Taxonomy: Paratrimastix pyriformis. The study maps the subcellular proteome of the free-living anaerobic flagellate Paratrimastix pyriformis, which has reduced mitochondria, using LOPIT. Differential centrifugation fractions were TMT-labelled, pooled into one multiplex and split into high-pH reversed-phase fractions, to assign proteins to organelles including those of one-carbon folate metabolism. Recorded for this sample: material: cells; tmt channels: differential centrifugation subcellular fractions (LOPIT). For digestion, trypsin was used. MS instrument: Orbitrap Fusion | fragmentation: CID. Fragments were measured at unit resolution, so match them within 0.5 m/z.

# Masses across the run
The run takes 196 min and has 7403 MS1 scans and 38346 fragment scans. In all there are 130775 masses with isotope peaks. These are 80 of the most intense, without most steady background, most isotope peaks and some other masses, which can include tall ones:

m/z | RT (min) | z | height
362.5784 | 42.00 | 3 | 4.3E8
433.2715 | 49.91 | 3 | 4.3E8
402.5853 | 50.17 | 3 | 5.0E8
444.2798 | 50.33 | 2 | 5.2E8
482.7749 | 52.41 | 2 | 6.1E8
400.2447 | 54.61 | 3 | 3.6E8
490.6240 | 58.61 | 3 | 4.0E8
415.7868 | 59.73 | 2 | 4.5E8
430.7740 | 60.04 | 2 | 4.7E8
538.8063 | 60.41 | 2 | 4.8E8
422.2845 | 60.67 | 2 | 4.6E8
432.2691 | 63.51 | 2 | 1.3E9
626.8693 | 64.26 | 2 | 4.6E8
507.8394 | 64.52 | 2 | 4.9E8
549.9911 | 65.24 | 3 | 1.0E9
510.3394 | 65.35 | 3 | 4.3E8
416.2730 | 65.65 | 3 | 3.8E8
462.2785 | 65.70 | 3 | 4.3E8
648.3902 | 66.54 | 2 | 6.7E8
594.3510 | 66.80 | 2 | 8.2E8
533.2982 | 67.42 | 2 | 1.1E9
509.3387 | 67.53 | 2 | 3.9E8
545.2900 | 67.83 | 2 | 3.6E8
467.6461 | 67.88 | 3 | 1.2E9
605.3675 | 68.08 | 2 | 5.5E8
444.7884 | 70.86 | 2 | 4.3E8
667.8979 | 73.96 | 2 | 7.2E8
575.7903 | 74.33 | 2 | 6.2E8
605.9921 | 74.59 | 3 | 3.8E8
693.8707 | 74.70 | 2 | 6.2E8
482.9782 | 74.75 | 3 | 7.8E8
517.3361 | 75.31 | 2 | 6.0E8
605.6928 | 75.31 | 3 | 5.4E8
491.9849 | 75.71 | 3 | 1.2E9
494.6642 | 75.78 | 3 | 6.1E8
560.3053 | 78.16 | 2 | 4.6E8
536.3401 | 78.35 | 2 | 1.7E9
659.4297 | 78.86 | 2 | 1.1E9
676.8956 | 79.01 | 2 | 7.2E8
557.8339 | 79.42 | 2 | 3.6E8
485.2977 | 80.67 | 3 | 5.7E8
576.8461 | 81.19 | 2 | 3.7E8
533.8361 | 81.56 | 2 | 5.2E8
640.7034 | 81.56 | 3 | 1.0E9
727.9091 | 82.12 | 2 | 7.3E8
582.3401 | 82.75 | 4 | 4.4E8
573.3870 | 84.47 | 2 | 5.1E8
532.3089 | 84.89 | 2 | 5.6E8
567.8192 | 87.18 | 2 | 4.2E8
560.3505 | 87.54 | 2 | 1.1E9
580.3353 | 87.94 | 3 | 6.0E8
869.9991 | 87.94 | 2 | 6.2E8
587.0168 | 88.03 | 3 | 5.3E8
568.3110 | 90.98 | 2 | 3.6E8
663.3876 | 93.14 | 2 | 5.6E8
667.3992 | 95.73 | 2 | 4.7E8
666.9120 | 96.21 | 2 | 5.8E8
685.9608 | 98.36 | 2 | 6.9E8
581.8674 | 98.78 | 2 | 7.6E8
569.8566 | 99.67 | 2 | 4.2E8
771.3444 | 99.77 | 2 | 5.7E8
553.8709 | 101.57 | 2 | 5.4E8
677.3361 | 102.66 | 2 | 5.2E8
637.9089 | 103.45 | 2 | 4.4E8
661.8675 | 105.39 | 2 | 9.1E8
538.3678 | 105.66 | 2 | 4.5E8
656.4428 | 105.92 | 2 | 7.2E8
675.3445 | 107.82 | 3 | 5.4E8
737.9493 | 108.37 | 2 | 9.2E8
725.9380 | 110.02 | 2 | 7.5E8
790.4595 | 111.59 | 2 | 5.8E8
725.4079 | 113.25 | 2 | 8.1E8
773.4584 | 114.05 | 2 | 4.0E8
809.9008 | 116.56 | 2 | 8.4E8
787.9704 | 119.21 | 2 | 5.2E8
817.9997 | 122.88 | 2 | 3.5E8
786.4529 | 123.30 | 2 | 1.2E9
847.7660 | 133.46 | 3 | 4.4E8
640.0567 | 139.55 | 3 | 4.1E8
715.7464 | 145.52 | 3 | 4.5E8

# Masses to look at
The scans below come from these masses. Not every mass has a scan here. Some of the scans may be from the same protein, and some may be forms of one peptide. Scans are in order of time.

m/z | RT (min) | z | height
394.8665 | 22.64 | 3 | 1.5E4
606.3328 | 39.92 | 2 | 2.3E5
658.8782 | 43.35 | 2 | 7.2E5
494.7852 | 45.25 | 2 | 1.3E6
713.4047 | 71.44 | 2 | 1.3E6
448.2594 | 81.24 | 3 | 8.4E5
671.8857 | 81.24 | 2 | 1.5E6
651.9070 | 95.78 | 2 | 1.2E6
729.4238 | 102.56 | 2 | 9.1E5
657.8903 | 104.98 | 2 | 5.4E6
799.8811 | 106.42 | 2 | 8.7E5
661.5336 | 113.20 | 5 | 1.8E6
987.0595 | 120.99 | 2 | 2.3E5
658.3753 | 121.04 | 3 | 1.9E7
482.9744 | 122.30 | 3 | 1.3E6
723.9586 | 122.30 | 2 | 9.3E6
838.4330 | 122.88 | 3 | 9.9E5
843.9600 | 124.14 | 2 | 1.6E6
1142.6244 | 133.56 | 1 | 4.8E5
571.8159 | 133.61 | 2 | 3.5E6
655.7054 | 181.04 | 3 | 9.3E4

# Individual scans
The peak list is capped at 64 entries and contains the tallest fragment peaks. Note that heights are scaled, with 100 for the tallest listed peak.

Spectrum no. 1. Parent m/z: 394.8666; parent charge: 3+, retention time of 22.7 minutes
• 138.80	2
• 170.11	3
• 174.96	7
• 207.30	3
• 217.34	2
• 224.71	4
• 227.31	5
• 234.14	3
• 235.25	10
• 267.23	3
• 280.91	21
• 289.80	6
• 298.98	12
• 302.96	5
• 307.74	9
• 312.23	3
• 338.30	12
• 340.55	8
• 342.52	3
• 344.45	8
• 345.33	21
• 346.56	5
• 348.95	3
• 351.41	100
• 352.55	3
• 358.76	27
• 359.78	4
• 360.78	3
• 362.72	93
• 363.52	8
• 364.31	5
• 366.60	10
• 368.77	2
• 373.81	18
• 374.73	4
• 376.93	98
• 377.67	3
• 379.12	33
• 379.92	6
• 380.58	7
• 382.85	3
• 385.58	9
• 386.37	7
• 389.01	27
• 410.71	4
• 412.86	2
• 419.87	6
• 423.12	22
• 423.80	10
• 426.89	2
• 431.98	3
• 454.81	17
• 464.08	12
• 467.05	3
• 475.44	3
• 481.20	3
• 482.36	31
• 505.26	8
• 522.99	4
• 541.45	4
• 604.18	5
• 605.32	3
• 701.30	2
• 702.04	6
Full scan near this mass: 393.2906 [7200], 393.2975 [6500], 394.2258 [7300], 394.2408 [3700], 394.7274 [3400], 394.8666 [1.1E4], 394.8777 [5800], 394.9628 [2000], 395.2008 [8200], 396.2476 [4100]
Best hit: (tmt)-DHPHEYR (prob. 98%)
Peak identities: 338.30 [y2] | 345.33 [b1] | 351.41 [y5²⁺] | 358.76 [b4²⁺] | 389.01 [precursor-H2O³⁺] | 423.12 [b5²⁺] | 482.36 [b2] | 701.30 [y5]

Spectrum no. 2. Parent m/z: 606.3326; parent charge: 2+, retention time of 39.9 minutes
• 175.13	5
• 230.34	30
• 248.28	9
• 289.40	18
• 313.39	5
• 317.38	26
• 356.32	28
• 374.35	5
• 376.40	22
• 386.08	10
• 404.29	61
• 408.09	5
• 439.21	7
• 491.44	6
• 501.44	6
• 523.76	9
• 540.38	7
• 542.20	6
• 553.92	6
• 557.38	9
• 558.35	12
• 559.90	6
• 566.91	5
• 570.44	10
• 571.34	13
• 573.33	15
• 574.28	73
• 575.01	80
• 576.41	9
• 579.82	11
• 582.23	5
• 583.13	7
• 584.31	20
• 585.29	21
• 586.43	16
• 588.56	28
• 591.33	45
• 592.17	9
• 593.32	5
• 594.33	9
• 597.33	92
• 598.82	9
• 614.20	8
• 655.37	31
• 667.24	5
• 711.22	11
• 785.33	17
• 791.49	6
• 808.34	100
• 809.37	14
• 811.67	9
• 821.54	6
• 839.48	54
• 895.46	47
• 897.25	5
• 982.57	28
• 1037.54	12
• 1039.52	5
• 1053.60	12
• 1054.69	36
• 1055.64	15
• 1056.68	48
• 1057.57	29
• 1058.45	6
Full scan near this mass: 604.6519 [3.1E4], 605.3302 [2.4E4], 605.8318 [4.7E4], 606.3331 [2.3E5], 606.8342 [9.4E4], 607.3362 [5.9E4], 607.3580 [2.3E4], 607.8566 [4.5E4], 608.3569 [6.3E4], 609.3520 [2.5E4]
Best hit: (tmt)-SSPPGPSPTR (prob. 95%)
Peak identities: 175.13 [y1] | 356.32 [y7²⁺] | 376.40 [a2] | 404.29 [b2] | 439.21 [y9-H2O²⁺] | 501.44 [b3] | 540.38 [y5-NH3] | 557.38 [y5] | 570.44 [a4] | 597.33 [precursor-H2O²⁺] | 614.20 [y6] | 655.37 [b5] | 791.49 [y8-NH3] | 808.34 [y8] | 809.37 [y8 isotope] | 821.54 [b7-H2O] | 839.48 [b7] | 895.46 [y9] | 1037.54 [b9]

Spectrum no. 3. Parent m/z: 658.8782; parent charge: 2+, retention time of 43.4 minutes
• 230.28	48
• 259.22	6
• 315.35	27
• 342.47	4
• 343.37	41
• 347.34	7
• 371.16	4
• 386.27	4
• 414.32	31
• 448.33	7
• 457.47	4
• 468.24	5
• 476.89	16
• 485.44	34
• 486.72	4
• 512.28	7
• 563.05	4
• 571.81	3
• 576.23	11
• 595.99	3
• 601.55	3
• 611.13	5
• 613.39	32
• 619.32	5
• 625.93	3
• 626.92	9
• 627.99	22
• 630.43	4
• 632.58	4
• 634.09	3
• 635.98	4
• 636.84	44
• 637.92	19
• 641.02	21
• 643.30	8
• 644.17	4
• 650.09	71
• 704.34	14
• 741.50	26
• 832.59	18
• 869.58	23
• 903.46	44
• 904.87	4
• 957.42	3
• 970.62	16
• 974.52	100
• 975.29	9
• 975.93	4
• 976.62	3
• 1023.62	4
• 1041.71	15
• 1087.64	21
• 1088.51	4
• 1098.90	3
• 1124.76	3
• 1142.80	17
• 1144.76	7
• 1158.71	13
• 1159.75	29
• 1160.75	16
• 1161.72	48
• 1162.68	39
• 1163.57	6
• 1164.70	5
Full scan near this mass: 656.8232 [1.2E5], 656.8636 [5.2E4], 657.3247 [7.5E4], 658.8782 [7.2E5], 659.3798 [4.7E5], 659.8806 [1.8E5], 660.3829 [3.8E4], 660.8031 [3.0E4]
Best hit: (tmt)-LAAQQQTATR (prob. 99%)
Peak identities: 259.22 [y2-NH3] | 315.35 [a1] | 343.37 [b1] | 347.34 [y3] | 386.27 [a2] | 414.32 [b2] | 448.33 [y4] | 457.47 [a3] | 485.44 [b3] | 576.23 [y5] | 613.39 [b4] | 650.09 [precursor-H2O²⁺] | 704.34 [y6] | 741.50 [b5] | 832.59 [y7] | 869.58 [b6] | 903.46 [y8] | 970.62 [b7] | 974.52 [y9] | 1023.62 [b8-H2O] | 1041.71 [b8] | 1124.76 [b9-H2O] | 1142.80 [b9]

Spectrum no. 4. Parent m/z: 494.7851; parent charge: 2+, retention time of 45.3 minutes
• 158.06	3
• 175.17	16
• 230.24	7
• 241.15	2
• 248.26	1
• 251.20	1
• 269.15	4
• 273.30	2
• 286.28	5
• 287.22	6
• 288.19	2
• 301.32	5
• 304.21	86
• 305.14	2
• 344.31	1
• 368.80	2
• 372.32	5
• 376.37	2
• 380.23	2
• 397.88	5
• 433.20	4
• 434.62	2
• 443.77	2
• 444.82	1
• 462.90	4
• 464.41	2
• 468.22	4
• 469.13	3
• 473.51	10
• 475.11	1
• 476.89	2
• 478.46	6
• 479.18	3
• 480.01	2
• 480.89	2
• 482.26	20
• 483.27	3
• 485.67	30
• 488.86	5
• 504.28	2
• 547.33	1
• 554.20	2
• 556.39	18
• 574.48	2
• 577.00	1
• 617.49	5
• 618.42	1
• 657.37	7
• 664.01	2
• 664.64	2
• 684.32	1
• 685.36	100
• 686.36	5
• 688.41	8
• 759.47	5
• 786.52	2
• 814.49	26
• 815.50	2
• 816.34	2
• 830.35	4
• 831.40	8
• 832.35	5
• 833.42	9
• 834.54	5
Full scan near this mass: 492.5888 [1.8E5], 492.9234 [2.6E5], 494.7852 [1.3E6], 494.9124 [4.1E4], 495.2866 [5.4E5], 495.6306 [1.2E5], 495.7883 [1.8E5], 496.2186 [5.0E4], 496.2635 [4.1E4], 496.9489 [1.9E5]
Best hit: (tmt)-AALAEER (prob. 99%)
Peak identities: 158.06 [y1-NH3] | 175.17 [y1] | 273.30 [a1] | 286.28 [y2-H2O] | 287.22 [y2-NH3] | 301.32 [b1] | 304.21 [y2] | 372.32 [b2] | 433.20 [y3] | 485.67 [precursor-H2O²⁺] | 504.28 [y4] | 556.39 [b4] | 617.49 [y5] | 618.42 [y5 isotope] | 685.36 [b5] | 686.36 [b5 isotope] | 688.41 [y6] | 814.49 [b6] | 815.50 [b6 isotope]

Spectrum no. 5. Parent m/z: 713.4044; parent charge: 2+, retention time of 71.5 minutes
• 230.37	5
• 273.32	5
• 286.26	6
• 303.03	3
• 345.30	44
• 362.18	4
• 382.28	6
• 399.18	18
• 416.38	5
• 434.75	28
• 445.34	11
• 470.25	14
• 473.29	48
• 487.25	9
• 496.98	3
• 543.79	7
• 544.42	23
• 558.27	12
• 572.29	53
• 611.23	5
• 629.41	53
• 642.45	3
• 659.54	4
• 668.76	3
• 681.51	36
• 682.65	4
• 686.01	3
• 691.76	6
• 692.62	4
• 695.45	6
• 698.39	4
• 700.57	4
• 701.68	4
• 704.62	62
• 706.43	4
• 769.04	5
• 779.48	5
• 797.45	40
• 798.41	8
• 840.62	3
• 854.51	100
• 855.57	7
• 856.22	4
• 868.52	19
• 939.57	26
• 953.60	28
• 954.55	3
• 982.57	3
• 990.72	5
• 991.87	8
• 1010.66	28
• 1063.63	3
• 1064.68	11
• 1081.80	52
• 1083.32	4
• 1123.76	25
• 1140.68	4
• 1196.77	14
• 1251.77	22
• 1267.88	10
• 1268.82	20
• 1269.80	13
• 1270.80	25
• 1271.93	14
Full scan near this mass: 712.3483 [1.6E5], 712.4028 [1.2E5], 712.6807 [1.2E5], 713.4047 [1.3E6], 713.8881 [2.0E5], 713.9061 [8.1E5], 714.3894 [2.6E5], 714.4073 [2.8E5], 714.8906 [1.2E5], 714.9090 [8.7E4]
Best hit: (tmt)-DQVGPAAAALQR (prob. 99%)
Peak identities: 286.26 [y2-NH3] | 345.30 [b1] | 416.38 [y3] | 445.34 [a2] | 470.25 [y4-NH3] | 473.29 [b2] | 487.25 [y4] | 544.42 [a3] | 558.27 [y5] | 572.29 [b3] | 629.41 [y6 or b4] | 698.39 [a5] | 700.57 [y7] | 704.62 [precursor-H2O²⁺] | 797.45 [y8 or b6] | 840.62 [a7] | 854.51 [y9] | 855.57 [y9 isotope] | 868.52 [b7] | 939.57 [b8] | 953.60 [y10] | 954.55 [y10 isotope] | 982.57 [a9] | 1010.66 [b9] | 1063.63 [y11-H2O] | 1064.68 [y11-NH3] | 1081.80 [y11] | 1123.76 [b10] | 1251.77 [b11]

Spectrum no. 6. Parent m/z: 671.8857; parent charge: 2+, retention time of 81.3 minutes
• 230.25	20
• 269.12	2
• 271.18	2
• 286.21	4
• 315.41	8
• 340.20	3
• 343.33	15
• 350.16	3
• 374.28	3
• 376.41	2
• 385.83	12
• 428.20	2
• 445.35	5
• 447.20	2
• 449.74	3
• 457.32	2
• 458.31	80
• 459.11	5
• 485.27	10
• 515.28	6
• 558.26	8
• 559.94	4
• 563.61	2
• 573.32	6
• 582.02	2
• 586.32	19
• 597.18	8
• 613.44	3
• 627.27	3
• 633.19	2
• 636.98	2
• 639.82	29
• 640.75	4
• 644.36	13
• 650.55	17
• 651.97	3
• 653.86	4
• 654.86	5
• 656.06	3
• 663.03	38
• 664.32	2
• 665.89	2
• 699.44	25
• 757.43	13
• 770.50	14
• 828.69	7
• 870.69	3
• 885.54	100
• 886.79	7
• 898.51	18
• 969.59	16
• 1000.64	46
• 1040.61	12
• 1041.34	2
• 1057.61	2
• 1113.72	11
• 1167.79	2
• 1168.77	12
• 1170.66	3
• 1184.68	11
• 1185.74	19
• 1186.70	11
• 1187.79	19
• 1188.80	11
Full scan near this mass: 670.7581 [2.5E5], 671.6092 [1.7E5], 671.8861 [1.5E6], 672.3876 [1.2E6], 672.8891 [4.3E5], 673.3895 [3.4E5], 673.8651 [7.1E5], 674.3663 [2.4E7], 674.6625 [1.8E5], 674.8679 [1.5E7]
Best hit: (tmt)-IDGALAQAAQR (prob. 99%)
Peak identities: 286.21 [y2-NH3] | 315.41 [a1] | 343.33 [b1] | 374.28 [y3] | 428.20 [y4-NH3] | 445.35 [y4] | 458.31 [b2] | 515.28 [b3] | 573.32 [y5] | 586.32 [b4] | 627.27 [y6-NH3] | 644.36 [y6] | 663.03 [precursor-H2O²⁺] | 699.44 [b5] | 757.43 [y7] | 770.50 [b6] | 885.54 [y9] | 898.51 [b7] | 969.59 [b8] | 1000.64 [y10] | 1040.61 [b9] | 1168.77 [b10]

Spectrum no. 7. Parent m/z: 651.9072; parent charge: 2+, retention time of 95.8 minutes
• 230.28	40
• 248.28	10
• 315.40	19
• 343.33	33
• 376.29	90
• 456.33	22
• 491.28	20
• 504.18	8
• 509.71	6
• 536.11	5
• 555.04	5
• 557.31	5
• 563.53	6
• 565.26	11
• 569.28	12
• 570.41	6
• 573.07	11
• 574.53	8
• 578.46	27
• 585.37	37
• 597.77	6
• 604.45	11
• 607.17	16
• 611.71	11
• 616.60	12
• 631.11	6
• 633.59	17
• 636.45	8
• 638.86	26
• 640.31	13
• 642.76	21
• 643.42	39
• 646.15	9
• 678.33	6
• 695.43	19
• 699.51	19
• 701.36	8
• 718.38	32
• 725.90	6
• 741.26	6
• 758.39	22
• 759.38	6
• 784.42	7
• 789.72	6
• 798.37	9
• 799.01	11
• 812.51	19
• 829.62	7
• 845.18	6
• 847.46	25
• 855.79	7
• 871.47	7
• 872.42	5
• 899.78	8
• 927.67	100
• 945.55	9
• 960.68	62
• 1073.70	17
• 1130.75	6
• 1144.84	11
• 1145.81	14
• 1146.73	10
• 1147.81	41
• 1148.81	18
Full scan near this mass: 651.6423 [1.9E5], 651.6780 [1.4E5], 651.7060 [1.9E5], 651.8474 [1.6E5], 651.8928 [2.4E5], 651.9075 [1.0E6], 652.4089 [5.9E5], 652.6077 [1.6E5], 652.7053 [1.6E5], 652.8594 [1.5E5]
Best hit: (tmt)-ILENIDK(tmt) (prob. 95%)
Peak identities: 315.40 [a1] | 343.33 [b1] | 376.29 [y1] | 456.33 [b2] | 491.28 [y2] | 557.31 [a3] | 585.37 [b3] | 604.45 [y3] | 642.76 [precursor-H2O²⁺] | 699.51 [b4] | 701.36 [y4-NH3] | 718.38 [y4] | 784.42 [a5] | 812.51 [b5] | 847.46 [y5] | 927.67 [b6] | 960.68 [y6]

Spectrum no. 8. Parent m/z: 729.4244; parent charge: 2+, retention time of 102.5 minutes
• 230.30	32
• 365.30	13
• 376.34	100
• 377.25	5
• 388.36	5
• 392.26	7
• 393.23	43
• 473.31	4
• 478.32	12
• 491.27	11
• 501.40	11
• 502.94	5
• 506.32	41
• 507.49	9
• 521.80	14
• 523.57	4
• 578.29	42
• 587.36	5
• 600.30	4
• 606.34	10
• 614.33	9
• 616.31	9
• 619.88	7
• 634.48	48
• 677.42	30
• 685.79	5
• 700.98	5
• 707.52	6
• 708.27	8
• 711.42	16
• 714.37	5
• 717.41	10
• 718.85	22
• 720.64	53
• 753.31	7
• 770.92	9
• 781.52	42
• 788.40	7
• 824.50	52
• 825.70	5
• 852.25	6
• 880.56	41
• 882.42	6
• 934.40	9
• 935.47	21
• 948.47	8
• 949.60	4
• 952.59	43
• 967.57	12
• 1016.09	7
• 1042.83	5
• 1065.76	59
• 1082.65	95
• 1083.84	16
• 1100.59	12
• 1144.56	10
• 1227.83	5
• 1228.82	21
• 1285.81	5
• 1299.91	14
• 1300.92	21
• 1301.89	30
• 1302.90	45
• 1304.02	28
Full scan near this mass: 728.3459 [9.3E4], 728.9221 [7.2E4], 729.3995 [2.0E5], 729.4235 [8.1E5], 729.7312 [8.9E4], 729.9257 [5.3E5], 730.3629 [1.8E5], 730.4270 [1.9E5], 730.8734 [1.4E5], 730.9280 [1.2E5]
Best hit: (tmt)-YIQFVSDK(tmt) (prob. 99%)
Peak identities: 365.30 [a1] | 376.34 [y1] | 377.25 [y1 isotope] | 393.23 [b1] | 473.31 [y2-H2O] | 478.32 [a2] | 491.27 [y2] | 506.32 [b2] | 507.49 [b2 isotope] | 578.29 [y3] | 606.34 [a3] | 616.31 [b3-H2O] | 634.48 [b3] | 677.42 [y4] | 720.64 [precursor-H2O²⁺] | 781.52 [b4] | 824.50 [y5] | 880.56 [b5] | 935.47 [y6-NH3] | 952.59 [y6] | 967.57 [b6] | 1065.76 [y7] | 1082.65 [b7] | 1083.84 [b7 isotope]

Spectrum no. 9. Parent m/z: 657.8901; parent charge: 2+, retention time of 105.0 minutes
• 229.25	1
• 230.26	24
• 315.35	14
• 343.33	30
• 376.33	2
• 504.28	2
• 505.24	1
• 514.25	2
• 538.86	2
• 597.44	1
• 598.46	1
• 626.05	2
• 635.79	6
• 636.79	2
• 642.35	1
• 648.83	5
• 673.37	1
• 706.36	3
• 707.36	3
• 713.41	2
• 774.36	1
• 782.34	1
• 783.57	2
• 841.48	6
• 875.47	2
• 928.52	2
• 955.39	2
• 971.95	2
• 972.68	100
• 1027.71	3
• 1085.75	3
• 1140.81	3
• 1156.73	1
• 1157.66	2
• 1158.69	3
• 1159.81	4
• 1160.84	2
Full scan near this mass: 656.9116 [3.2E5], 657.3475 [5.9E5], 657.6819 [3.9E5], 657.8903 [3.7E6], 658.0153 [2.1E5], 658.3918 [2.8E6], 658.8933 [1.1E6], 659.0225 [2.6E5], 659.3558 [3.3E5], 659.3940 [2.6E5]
Best hit: (tmt)-IPTTAQWLR (prob. 99%)
Peak identities: 315.35 [a1] | 343.33 [b1] | 648.83 [precursor-H2O²⁺] | 841.48 [b6] | 972.68 [y8] | 1027.71 [b7] | 1140.81 [b8]

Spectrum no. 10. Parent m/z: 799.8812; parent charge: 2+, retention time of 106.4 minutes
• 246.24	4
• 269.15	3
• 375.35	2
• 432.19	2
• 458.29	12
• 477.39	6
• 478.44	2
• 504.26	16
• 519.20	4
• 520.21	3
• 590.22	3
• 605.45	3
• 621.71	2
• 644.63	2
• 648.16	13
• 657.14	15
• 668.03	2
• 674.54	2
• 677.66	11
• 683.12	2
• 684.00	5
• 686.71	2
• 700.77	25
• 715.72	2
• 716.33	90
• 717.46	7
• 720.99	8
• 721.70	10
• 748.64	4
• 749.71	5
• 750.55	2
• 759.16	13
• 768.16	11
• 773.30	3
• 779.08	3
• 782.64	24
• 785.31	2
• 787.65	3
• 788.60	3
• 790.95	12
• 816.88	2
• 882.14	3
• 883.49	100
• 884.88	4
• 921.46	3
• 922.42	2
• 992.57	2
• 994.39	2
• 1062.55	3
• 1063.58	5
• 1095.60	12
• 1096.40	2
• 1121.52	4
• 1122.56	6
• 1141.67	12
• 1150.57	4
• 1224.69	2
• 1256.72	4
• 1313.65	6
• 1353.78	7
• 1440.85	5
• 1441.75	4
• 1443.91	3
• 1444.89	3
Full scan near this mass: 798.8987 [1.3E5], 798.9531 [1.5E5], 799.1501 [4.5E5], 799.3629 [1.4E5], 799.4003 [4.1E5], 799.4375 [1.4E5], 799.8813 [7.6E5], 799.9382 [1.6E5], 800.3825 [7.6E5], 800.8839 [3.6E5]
Best hit: (tmt)-LDFYDPDEEAR (prob. 99%)
Peak identities: 246.24 [y2] | 375.35 [y3] | 458.29 [b2] | 504.26 [y4] | 605.45 [b3] | 716.33 [y6] | 717.46 [y6 isotope] | 790.95 [precursor-H2O²⁺] | 883.49 [b5] | 994.39 [y8] | 1095.60 [b7] | 1141.67 [y9] | 1353.78 [b9]

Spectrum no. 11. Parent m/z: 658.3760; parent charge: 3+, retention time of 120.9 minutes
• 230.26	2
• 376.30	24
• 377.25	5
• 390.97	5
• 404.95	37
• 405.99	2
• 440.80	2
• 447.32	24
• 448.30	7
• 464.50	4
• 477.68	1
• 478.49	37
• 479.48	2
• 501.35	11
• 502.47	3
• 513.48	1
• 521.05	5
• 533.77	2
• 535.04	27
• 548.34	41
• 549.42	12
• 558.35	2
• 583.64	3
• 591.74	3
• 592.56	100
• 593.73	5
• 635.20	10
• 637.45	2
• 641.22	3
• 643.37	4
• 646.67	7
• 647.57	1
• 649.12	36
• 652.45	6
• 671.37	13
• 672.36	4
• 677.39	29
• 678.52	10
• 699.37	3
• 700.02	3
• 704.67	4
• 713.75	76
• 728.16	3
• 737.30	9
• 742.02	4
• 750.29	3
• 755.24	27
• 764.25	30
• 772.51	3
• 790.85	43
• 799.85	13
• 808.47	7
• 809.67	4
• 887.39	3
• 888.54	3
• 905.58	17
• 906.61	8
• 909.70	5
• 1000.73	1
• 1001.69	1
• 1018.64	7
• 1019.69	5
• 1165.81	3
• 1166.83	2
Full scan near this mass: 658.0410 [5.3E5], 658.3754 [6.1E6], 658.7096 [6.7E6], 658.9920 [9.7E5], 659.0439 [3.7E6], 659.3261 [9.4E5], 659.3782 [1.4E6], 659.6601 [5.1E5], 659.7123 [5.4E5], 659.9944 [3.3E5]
Best hit: (tmt)-VGDGLHFLDLETAK(tmt) (prob. 99%)
Peak identities: 376.30 [y1] | 377.25 [y1 isotope] | 404.95 [b6²⁺] | 447.32 [y2] | 448.30 [y2 isotope] | 478.49 [b7²⁺] | 501.35 [b3] | 502.47 [b3 isotope] | 535.04 [b8²⁺] | 548.34 [y3] | 549.42 [y3 isotope] | 558.35 [b4] | 592.56 [b9²⁺] | 649.12 [b10²⁺] | 671.37 [b5] | 672.36 [b5 isotope] | 677.39 [y4] | 678.52 [y4 isotope] | 699.37 [y10-H2O²⁺] | 713.75 [b11²⁺] | 737.30 [y11²⁺] | 764.25 [b12²⁺] | 772.51 [y5-H2O] | 799.85 [b13²⁺] | 808.47 [b6] | 905.58 [y6] | 906.61 [y6 isotope] | 1018.64 [y7] | 1019.69 [y7 isotope] | 1165.81 [y8]

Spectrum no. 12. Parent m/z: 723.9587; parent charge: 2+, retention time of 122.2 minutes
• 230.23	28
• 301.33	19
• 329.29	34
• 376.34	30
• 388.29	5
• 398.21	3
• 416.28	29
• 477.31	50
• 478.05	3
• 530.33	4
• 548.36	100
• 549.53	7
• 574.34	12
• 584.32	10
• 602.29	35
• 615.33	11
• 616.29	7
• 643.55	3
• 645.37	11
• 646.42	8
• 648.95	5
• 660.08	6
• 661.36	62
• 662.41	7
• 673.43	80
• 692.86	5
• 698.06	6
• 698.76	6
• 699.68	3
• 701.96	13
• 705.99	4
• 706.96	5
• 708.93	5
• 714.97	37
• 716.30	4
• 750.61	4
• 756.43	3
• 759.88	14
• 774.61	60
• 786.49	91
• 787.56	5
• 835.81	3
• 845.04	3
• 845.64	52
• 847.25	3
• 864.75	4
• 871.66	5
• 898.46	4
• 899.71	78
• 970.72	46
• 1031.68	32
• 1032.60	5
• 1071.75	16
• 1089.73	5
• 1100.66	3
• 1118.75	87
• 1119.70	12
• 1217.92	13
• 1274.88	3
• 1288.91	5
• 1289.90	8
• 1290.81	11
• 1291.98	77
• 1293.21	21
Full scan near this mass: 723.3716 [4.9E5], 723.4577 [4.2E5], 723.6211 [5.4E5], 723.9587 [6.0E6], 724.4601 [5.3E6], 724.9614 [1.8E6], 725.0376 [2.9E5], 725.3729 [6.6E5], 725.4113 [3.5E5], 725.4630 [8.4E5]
Best hit: (tmt)-VSWALIATK(tmt) (prob. 99%)
Peak identities: 301.33 [a1] | 329.29 [b1] | 376.34 [y1] | 388.29 [a2] | 398.21 [b2-H2O] | 416.28 [b2] | 477.31 [y2] | 530.33 [y3-H2O] | 548.36 [y3] | 549.53 [y3 isotope] | 574.34 [a3] | 584.32 [b3-H2O] | 602.29 [b3] | 643.55 [y4-H2O] | 645.37 [a4] | 661.36 [y4] | 662.41 [y4 isotope] | 673.43 [b4] | 714.97 [precursor-H2O²⁺] | 774.61 [y5] | 786.49 [b5] | 787.56 [b5 isotope] | 845.64 [y6] | 871.66 [a6] | 899.71 [b6] | 970.72 [b7] | 1031.68 [y7] | 1032.60 [y7 isotope] | 1071.75 [b8] | 1100.66 [y8-H2O] | 1118.75 [y8] | 1119.70 [y8 isotope]

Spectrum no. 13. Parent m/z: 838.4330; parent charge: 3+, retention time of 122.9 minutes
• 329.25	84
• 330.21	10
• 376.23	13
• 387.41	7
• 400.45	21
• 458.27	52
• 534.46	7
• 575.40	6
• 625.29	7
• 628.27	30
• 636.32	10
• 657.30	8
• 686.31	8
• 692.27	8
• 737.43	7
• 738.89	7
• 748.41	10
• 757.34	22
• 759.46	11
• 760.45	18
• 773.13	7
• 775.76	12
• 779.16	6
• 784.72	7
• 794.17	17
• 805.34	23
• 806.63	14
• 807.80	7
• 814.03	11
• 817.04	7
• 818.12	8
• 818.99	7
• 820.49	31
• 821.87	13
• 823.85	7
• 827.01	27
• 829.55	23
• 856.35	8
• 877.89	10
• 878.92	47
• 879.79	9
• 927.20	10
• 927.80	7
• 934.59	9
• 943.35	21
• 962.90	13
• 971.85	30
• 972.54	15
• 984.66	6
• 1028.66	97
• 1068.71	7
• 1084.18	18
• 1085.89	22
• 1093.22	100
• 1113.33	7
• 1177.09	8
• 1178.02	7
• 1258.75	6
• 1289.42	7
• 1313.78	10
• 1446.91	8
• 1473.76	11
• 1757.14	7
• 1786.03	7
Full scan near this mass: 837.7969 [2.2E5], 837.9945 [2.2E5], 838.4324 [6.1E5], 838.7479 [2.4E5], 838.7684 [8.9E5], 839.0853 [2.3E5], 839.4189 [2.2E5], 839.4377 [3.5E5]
Best hit: (tmt)-VAPQSGTGSADLC(cam)LAVEGLEPGR (prob. 99%)
Peak identities: 329.25 [y3 or b1] | 400.45 [b2] | 458.27 [y4] | 625.29 [b4] | 628.27 [y6] | 737.43 [b13²⁺] | 757.34 [y7] | 794.17 [y15²⁺ or b14²⁺] | 820.49 [b15-H2O²⁺] | 829.55 [b15²⁺] | 856.35 [y8] | 878.92 [b16²⁺] | 934.59 [b17-H2O²⁺] | 943.35 [b17²⁺] | 971.85 [b18²⁺] | 1028.66 [b19²⁺] | 1068.71 [b10-NH3] | 1084.18 [b20-H2O²⁺ or y22-H2O²⁺] | 1093.22 [y22²⁺ or b20²⁺] | 1313.78 [y12 or b12] | 1473.76 [b13] | 1757.14 [b16]

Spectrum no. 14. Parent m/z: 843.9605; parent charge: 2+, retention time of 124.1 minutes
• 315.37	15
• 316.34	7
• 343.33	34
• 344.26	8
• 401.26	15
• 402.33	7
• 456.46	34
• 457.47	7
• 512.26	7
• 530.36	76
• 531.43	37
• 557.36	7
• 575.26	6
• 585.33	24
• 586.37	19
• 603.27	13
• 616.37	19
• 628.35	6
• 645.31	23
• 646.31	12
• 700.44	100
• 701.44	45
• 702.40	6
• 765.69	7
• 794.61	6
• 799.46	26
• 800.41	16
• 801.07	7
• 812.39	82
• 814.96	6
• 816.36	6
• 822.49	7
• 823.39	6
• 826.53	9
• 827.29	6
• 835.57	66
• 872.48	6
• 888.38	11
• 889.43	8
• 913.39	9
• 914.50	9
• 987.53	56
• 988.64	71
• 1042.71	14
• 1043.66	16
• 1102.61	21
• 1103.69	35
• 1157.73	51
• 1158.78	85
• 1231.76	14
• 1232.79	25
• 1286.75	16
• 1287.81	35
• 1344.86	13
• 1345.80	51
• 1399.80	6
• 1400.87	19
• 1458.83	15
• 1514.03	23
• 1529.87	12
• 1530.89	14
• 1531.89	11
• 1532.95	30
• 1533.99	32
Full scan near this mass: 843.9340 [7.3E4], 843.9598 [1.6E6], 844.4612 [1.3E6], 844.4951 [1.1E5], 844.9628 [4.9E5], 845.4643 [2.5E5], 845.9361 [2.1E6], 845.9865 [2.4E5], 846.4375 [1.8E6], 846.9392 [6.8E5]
Best hit: (tmt)-LLEDVNEDELLR (prob. 99%)
Peak identities: 315.37 [a1] | 343.33 [b1] | 401.26 [y3] | 456.46 [b2] | 457.47 [b2 isotope] | 512.26 [y4-H2O] | 530.36 [y4] | 557.36 [a3] | 585.33 [b3] | 616.37 [y10²⁺] | 628.35 [y5-NH3] | 645.31 [y5] | 646.31 [y5 isotope] | 700.44 [b4] | 701.44 [b4 isotope] | 799.46 [b5] | 800.41 [b5 isotope] | 888.38 [y7] | 889.43 [y7 isotope] | 987.53 [y8] | 1042.71 [b7] | 1102.61 [y9] | 1157.73 [b8] | 1231.76 [y10] | 1286.75 [b9] | 1344.86 [y11] | 1399.80 [b10]

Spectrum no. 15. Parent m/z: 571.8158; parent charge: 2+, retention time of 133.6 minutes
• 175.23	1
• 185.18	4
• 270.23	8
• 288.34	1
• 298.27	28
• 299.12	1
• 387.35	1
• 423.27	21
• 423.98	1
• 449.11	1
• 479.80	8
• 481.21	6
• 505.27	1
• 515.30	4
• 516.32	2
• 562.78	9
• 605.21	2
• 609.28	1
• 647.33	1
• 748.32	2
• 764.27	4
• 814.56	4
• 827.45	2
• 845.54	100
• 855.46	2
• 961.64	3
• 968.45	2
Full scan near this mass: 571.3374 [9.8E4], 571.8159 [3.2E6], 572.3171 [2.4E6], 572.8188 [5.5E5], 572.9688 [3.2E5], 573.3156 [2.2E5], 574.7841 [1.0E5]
Best hit: (ac)-AALPTMEVLR (prob. 99%)
Peak identities: 185.18 [b2] | 270.23 [a3 or y2-H2O] | 298.27 [b3] | 387.35 [y3] | 423.27 [y7²⁺] | 479.80 [y8²⁺] | 515.30 [y9²⁺] | 516.32 [y4] | 562.78 [precursor-H2O²⁺] | 845.54 [y7] | 855.46 [b8]

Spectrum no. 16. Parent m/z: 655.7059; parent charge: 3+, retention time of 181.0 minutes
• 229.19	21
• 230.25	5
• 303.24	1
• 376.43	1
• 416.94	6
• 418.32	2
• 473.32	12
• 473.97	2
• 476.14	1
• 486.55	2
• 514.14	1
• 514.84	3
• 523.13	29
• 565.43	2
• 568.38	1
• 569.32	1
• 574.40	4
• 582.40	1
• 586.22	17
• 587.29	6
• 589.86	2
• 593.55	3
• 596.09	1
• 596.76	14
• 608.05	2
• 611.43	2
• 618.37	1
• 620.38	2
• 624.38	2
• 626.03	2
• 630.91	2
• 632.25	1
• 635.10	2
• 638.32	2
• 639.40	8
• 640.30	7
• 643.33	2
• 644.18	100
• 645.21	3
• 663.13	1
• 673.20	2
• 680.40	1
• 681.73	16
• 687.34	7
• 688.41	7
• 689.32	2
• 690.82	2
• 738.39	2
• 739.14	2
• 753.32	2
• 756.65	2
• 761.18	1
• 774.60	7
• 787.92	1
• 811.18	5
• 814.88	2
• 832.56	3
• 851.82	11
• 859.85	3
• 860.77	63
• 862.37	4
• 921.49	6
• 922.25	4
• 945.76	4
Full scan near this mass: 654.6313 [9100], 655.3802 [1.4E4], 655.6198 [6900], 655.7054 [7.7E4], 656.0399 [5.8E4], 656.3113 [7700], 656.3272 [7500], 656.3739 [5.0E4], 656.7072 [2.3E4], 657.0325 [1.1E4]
Best hit: (tmt)-IASFIALVFSTPADQR (prob. 90%)
Peak identities: 473.32 [a3] | 523.13 [b8²⁺] | 586.22 [y5] | 587.29 [y5 isotope] | 596.76 [b9²⁺] | 681.73 [b11-H2O²⁺] | 687.34 [y6] | 832.56 [b6] | 921.49 [y8] | 945.76 [b7]

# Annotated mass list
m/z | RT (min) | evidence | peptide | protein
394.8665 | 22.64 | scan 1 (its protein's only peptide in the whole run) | (tmt)-DHPHEYR | Uncharacterized protein (A0ABQ8UQ57) (rests on one peptide)
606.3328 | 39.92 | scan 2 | (tmt)-SSPPGPSPTR | Uncharacterized protein (A0ABQ8UTD4)
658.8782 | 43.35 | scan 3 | (tmt)-LAAQQQTATR | Uncharacterized protein (A0ABQ8UTD4)
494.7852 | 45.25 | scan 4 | (tmt)-AALAEER | Uncharacterized protein (A0ABQ8UTD4)
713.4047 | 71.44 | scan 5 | (tmt)-DQVGPAAAALQR | Uncharacterized protein (A0ABQ8UTD4)
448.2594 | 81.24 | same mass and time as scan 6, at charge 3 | (tmt)-IDGALAQAAQR | Uncharacterized protein (A0ABQ8UTD4)
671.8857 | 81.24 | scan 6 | (tmt)-IDGALAQAAQR | Uncharacterized protein (A0ABQ8UTD4)
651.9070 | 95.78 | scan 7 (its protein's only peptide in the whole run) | (tmt)-ILENIDK(tmt) | Exocyst complex subunit 6 (A0ABQ8UF15) (rests on one peptide)
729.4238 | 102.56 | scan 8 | (tmt)-YIQFVSDK(tmt) | Glutamate--cysteine ligase (A0ABQ8U3M7)
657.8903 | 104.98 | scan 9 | (tmt)-IPTTAQWLR | Glutamate--cysteine ligase (A0ABQ8U3M7)
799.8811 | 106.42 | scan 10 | (tmt)-LDFYDPDEEAR | 26S proteasome non-ATPase regulatory subunit 13 A (A0ABQ8UW10)
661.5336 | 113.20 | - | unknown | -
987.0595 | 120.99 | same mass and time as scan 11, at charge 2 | (tmt)-VGDGLHFLDLETAK(tmt) | 26S proteasome non-ATPase regulatory subunit 13 A (A0ABQ8UW10)
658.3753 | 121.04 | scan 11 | (tmt)-VGDGLHFLDLETAK(tmt) | 26S proteasome non-ATPase regulatory subunit 13 A (A0ABQ8UW10)
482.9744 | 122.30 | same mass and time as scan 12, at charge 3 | (tmt)-VSWALIATK(tmt) | 26S proteasome non-ATPase regulatory subunit 13 A (A0ABQ8UW10)
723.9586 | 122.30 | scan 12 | (tmt)-VSWALIATK(tmt) | 26S proteasome non-ATPase regulatory subunit 13 A (A0ABQ8UW10)
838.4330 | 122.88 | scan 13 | (tmt)-VAPQSGTGSADLC(cam)LAVEGLEPGR | Uncharacterized protein (A0ABQ8UTD4)
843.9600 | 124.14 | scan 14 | (tmt)-LLEDVNEDELLR | DEAD-box ATP-dependent RNA helicase 36 (A0ABQ8UUC5)
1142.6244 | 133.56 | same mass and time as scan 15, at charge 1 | (ac)-AALPTMEVLR | 26S proteasome non-ATPase regulatory subunit 13 A (A0ABQ8UW10)
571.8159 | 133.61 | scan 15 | (ac)-AALPTMEVLR | 26S proteasome non-ATPase regulatory subunit 13 A (A0ABQ8UW10)
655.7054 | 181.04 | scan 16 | (tmt)-IASFIALVFSTPADQR | 26S proteasome non-ATPase regulatory subunit 13 A (A0ABQ8UW10)

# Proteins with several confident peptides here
- Scans 2, 3, 4, 5, 6 and 13: 6 peptides of Uncharacterized protein (PAPYR_3268, A0ABQ8UTD4). These scans cover residues 471-481, 768-779, 1009-1015, 1070-1079, 1173-1195 and 1242-1251 of its 1260 residues.
- Scans 8 and 9: 2 peptides of Glutamate--cysteine ligase (PAPYR_11497, A0ABQ8U3M7). These scans cover residues 112-119 and 124-132 of its 222 residues.
- Scans 10, 11, 12, 15 and 16: 5 peptides of 26S proteasome non-ATPase regulatory subunit 13 A (PAPYR_327, A0ABQ8UW10). These scans cover residues 2-11, 55-63, 272-287, 358-371 and 730-740 of its 835 residues.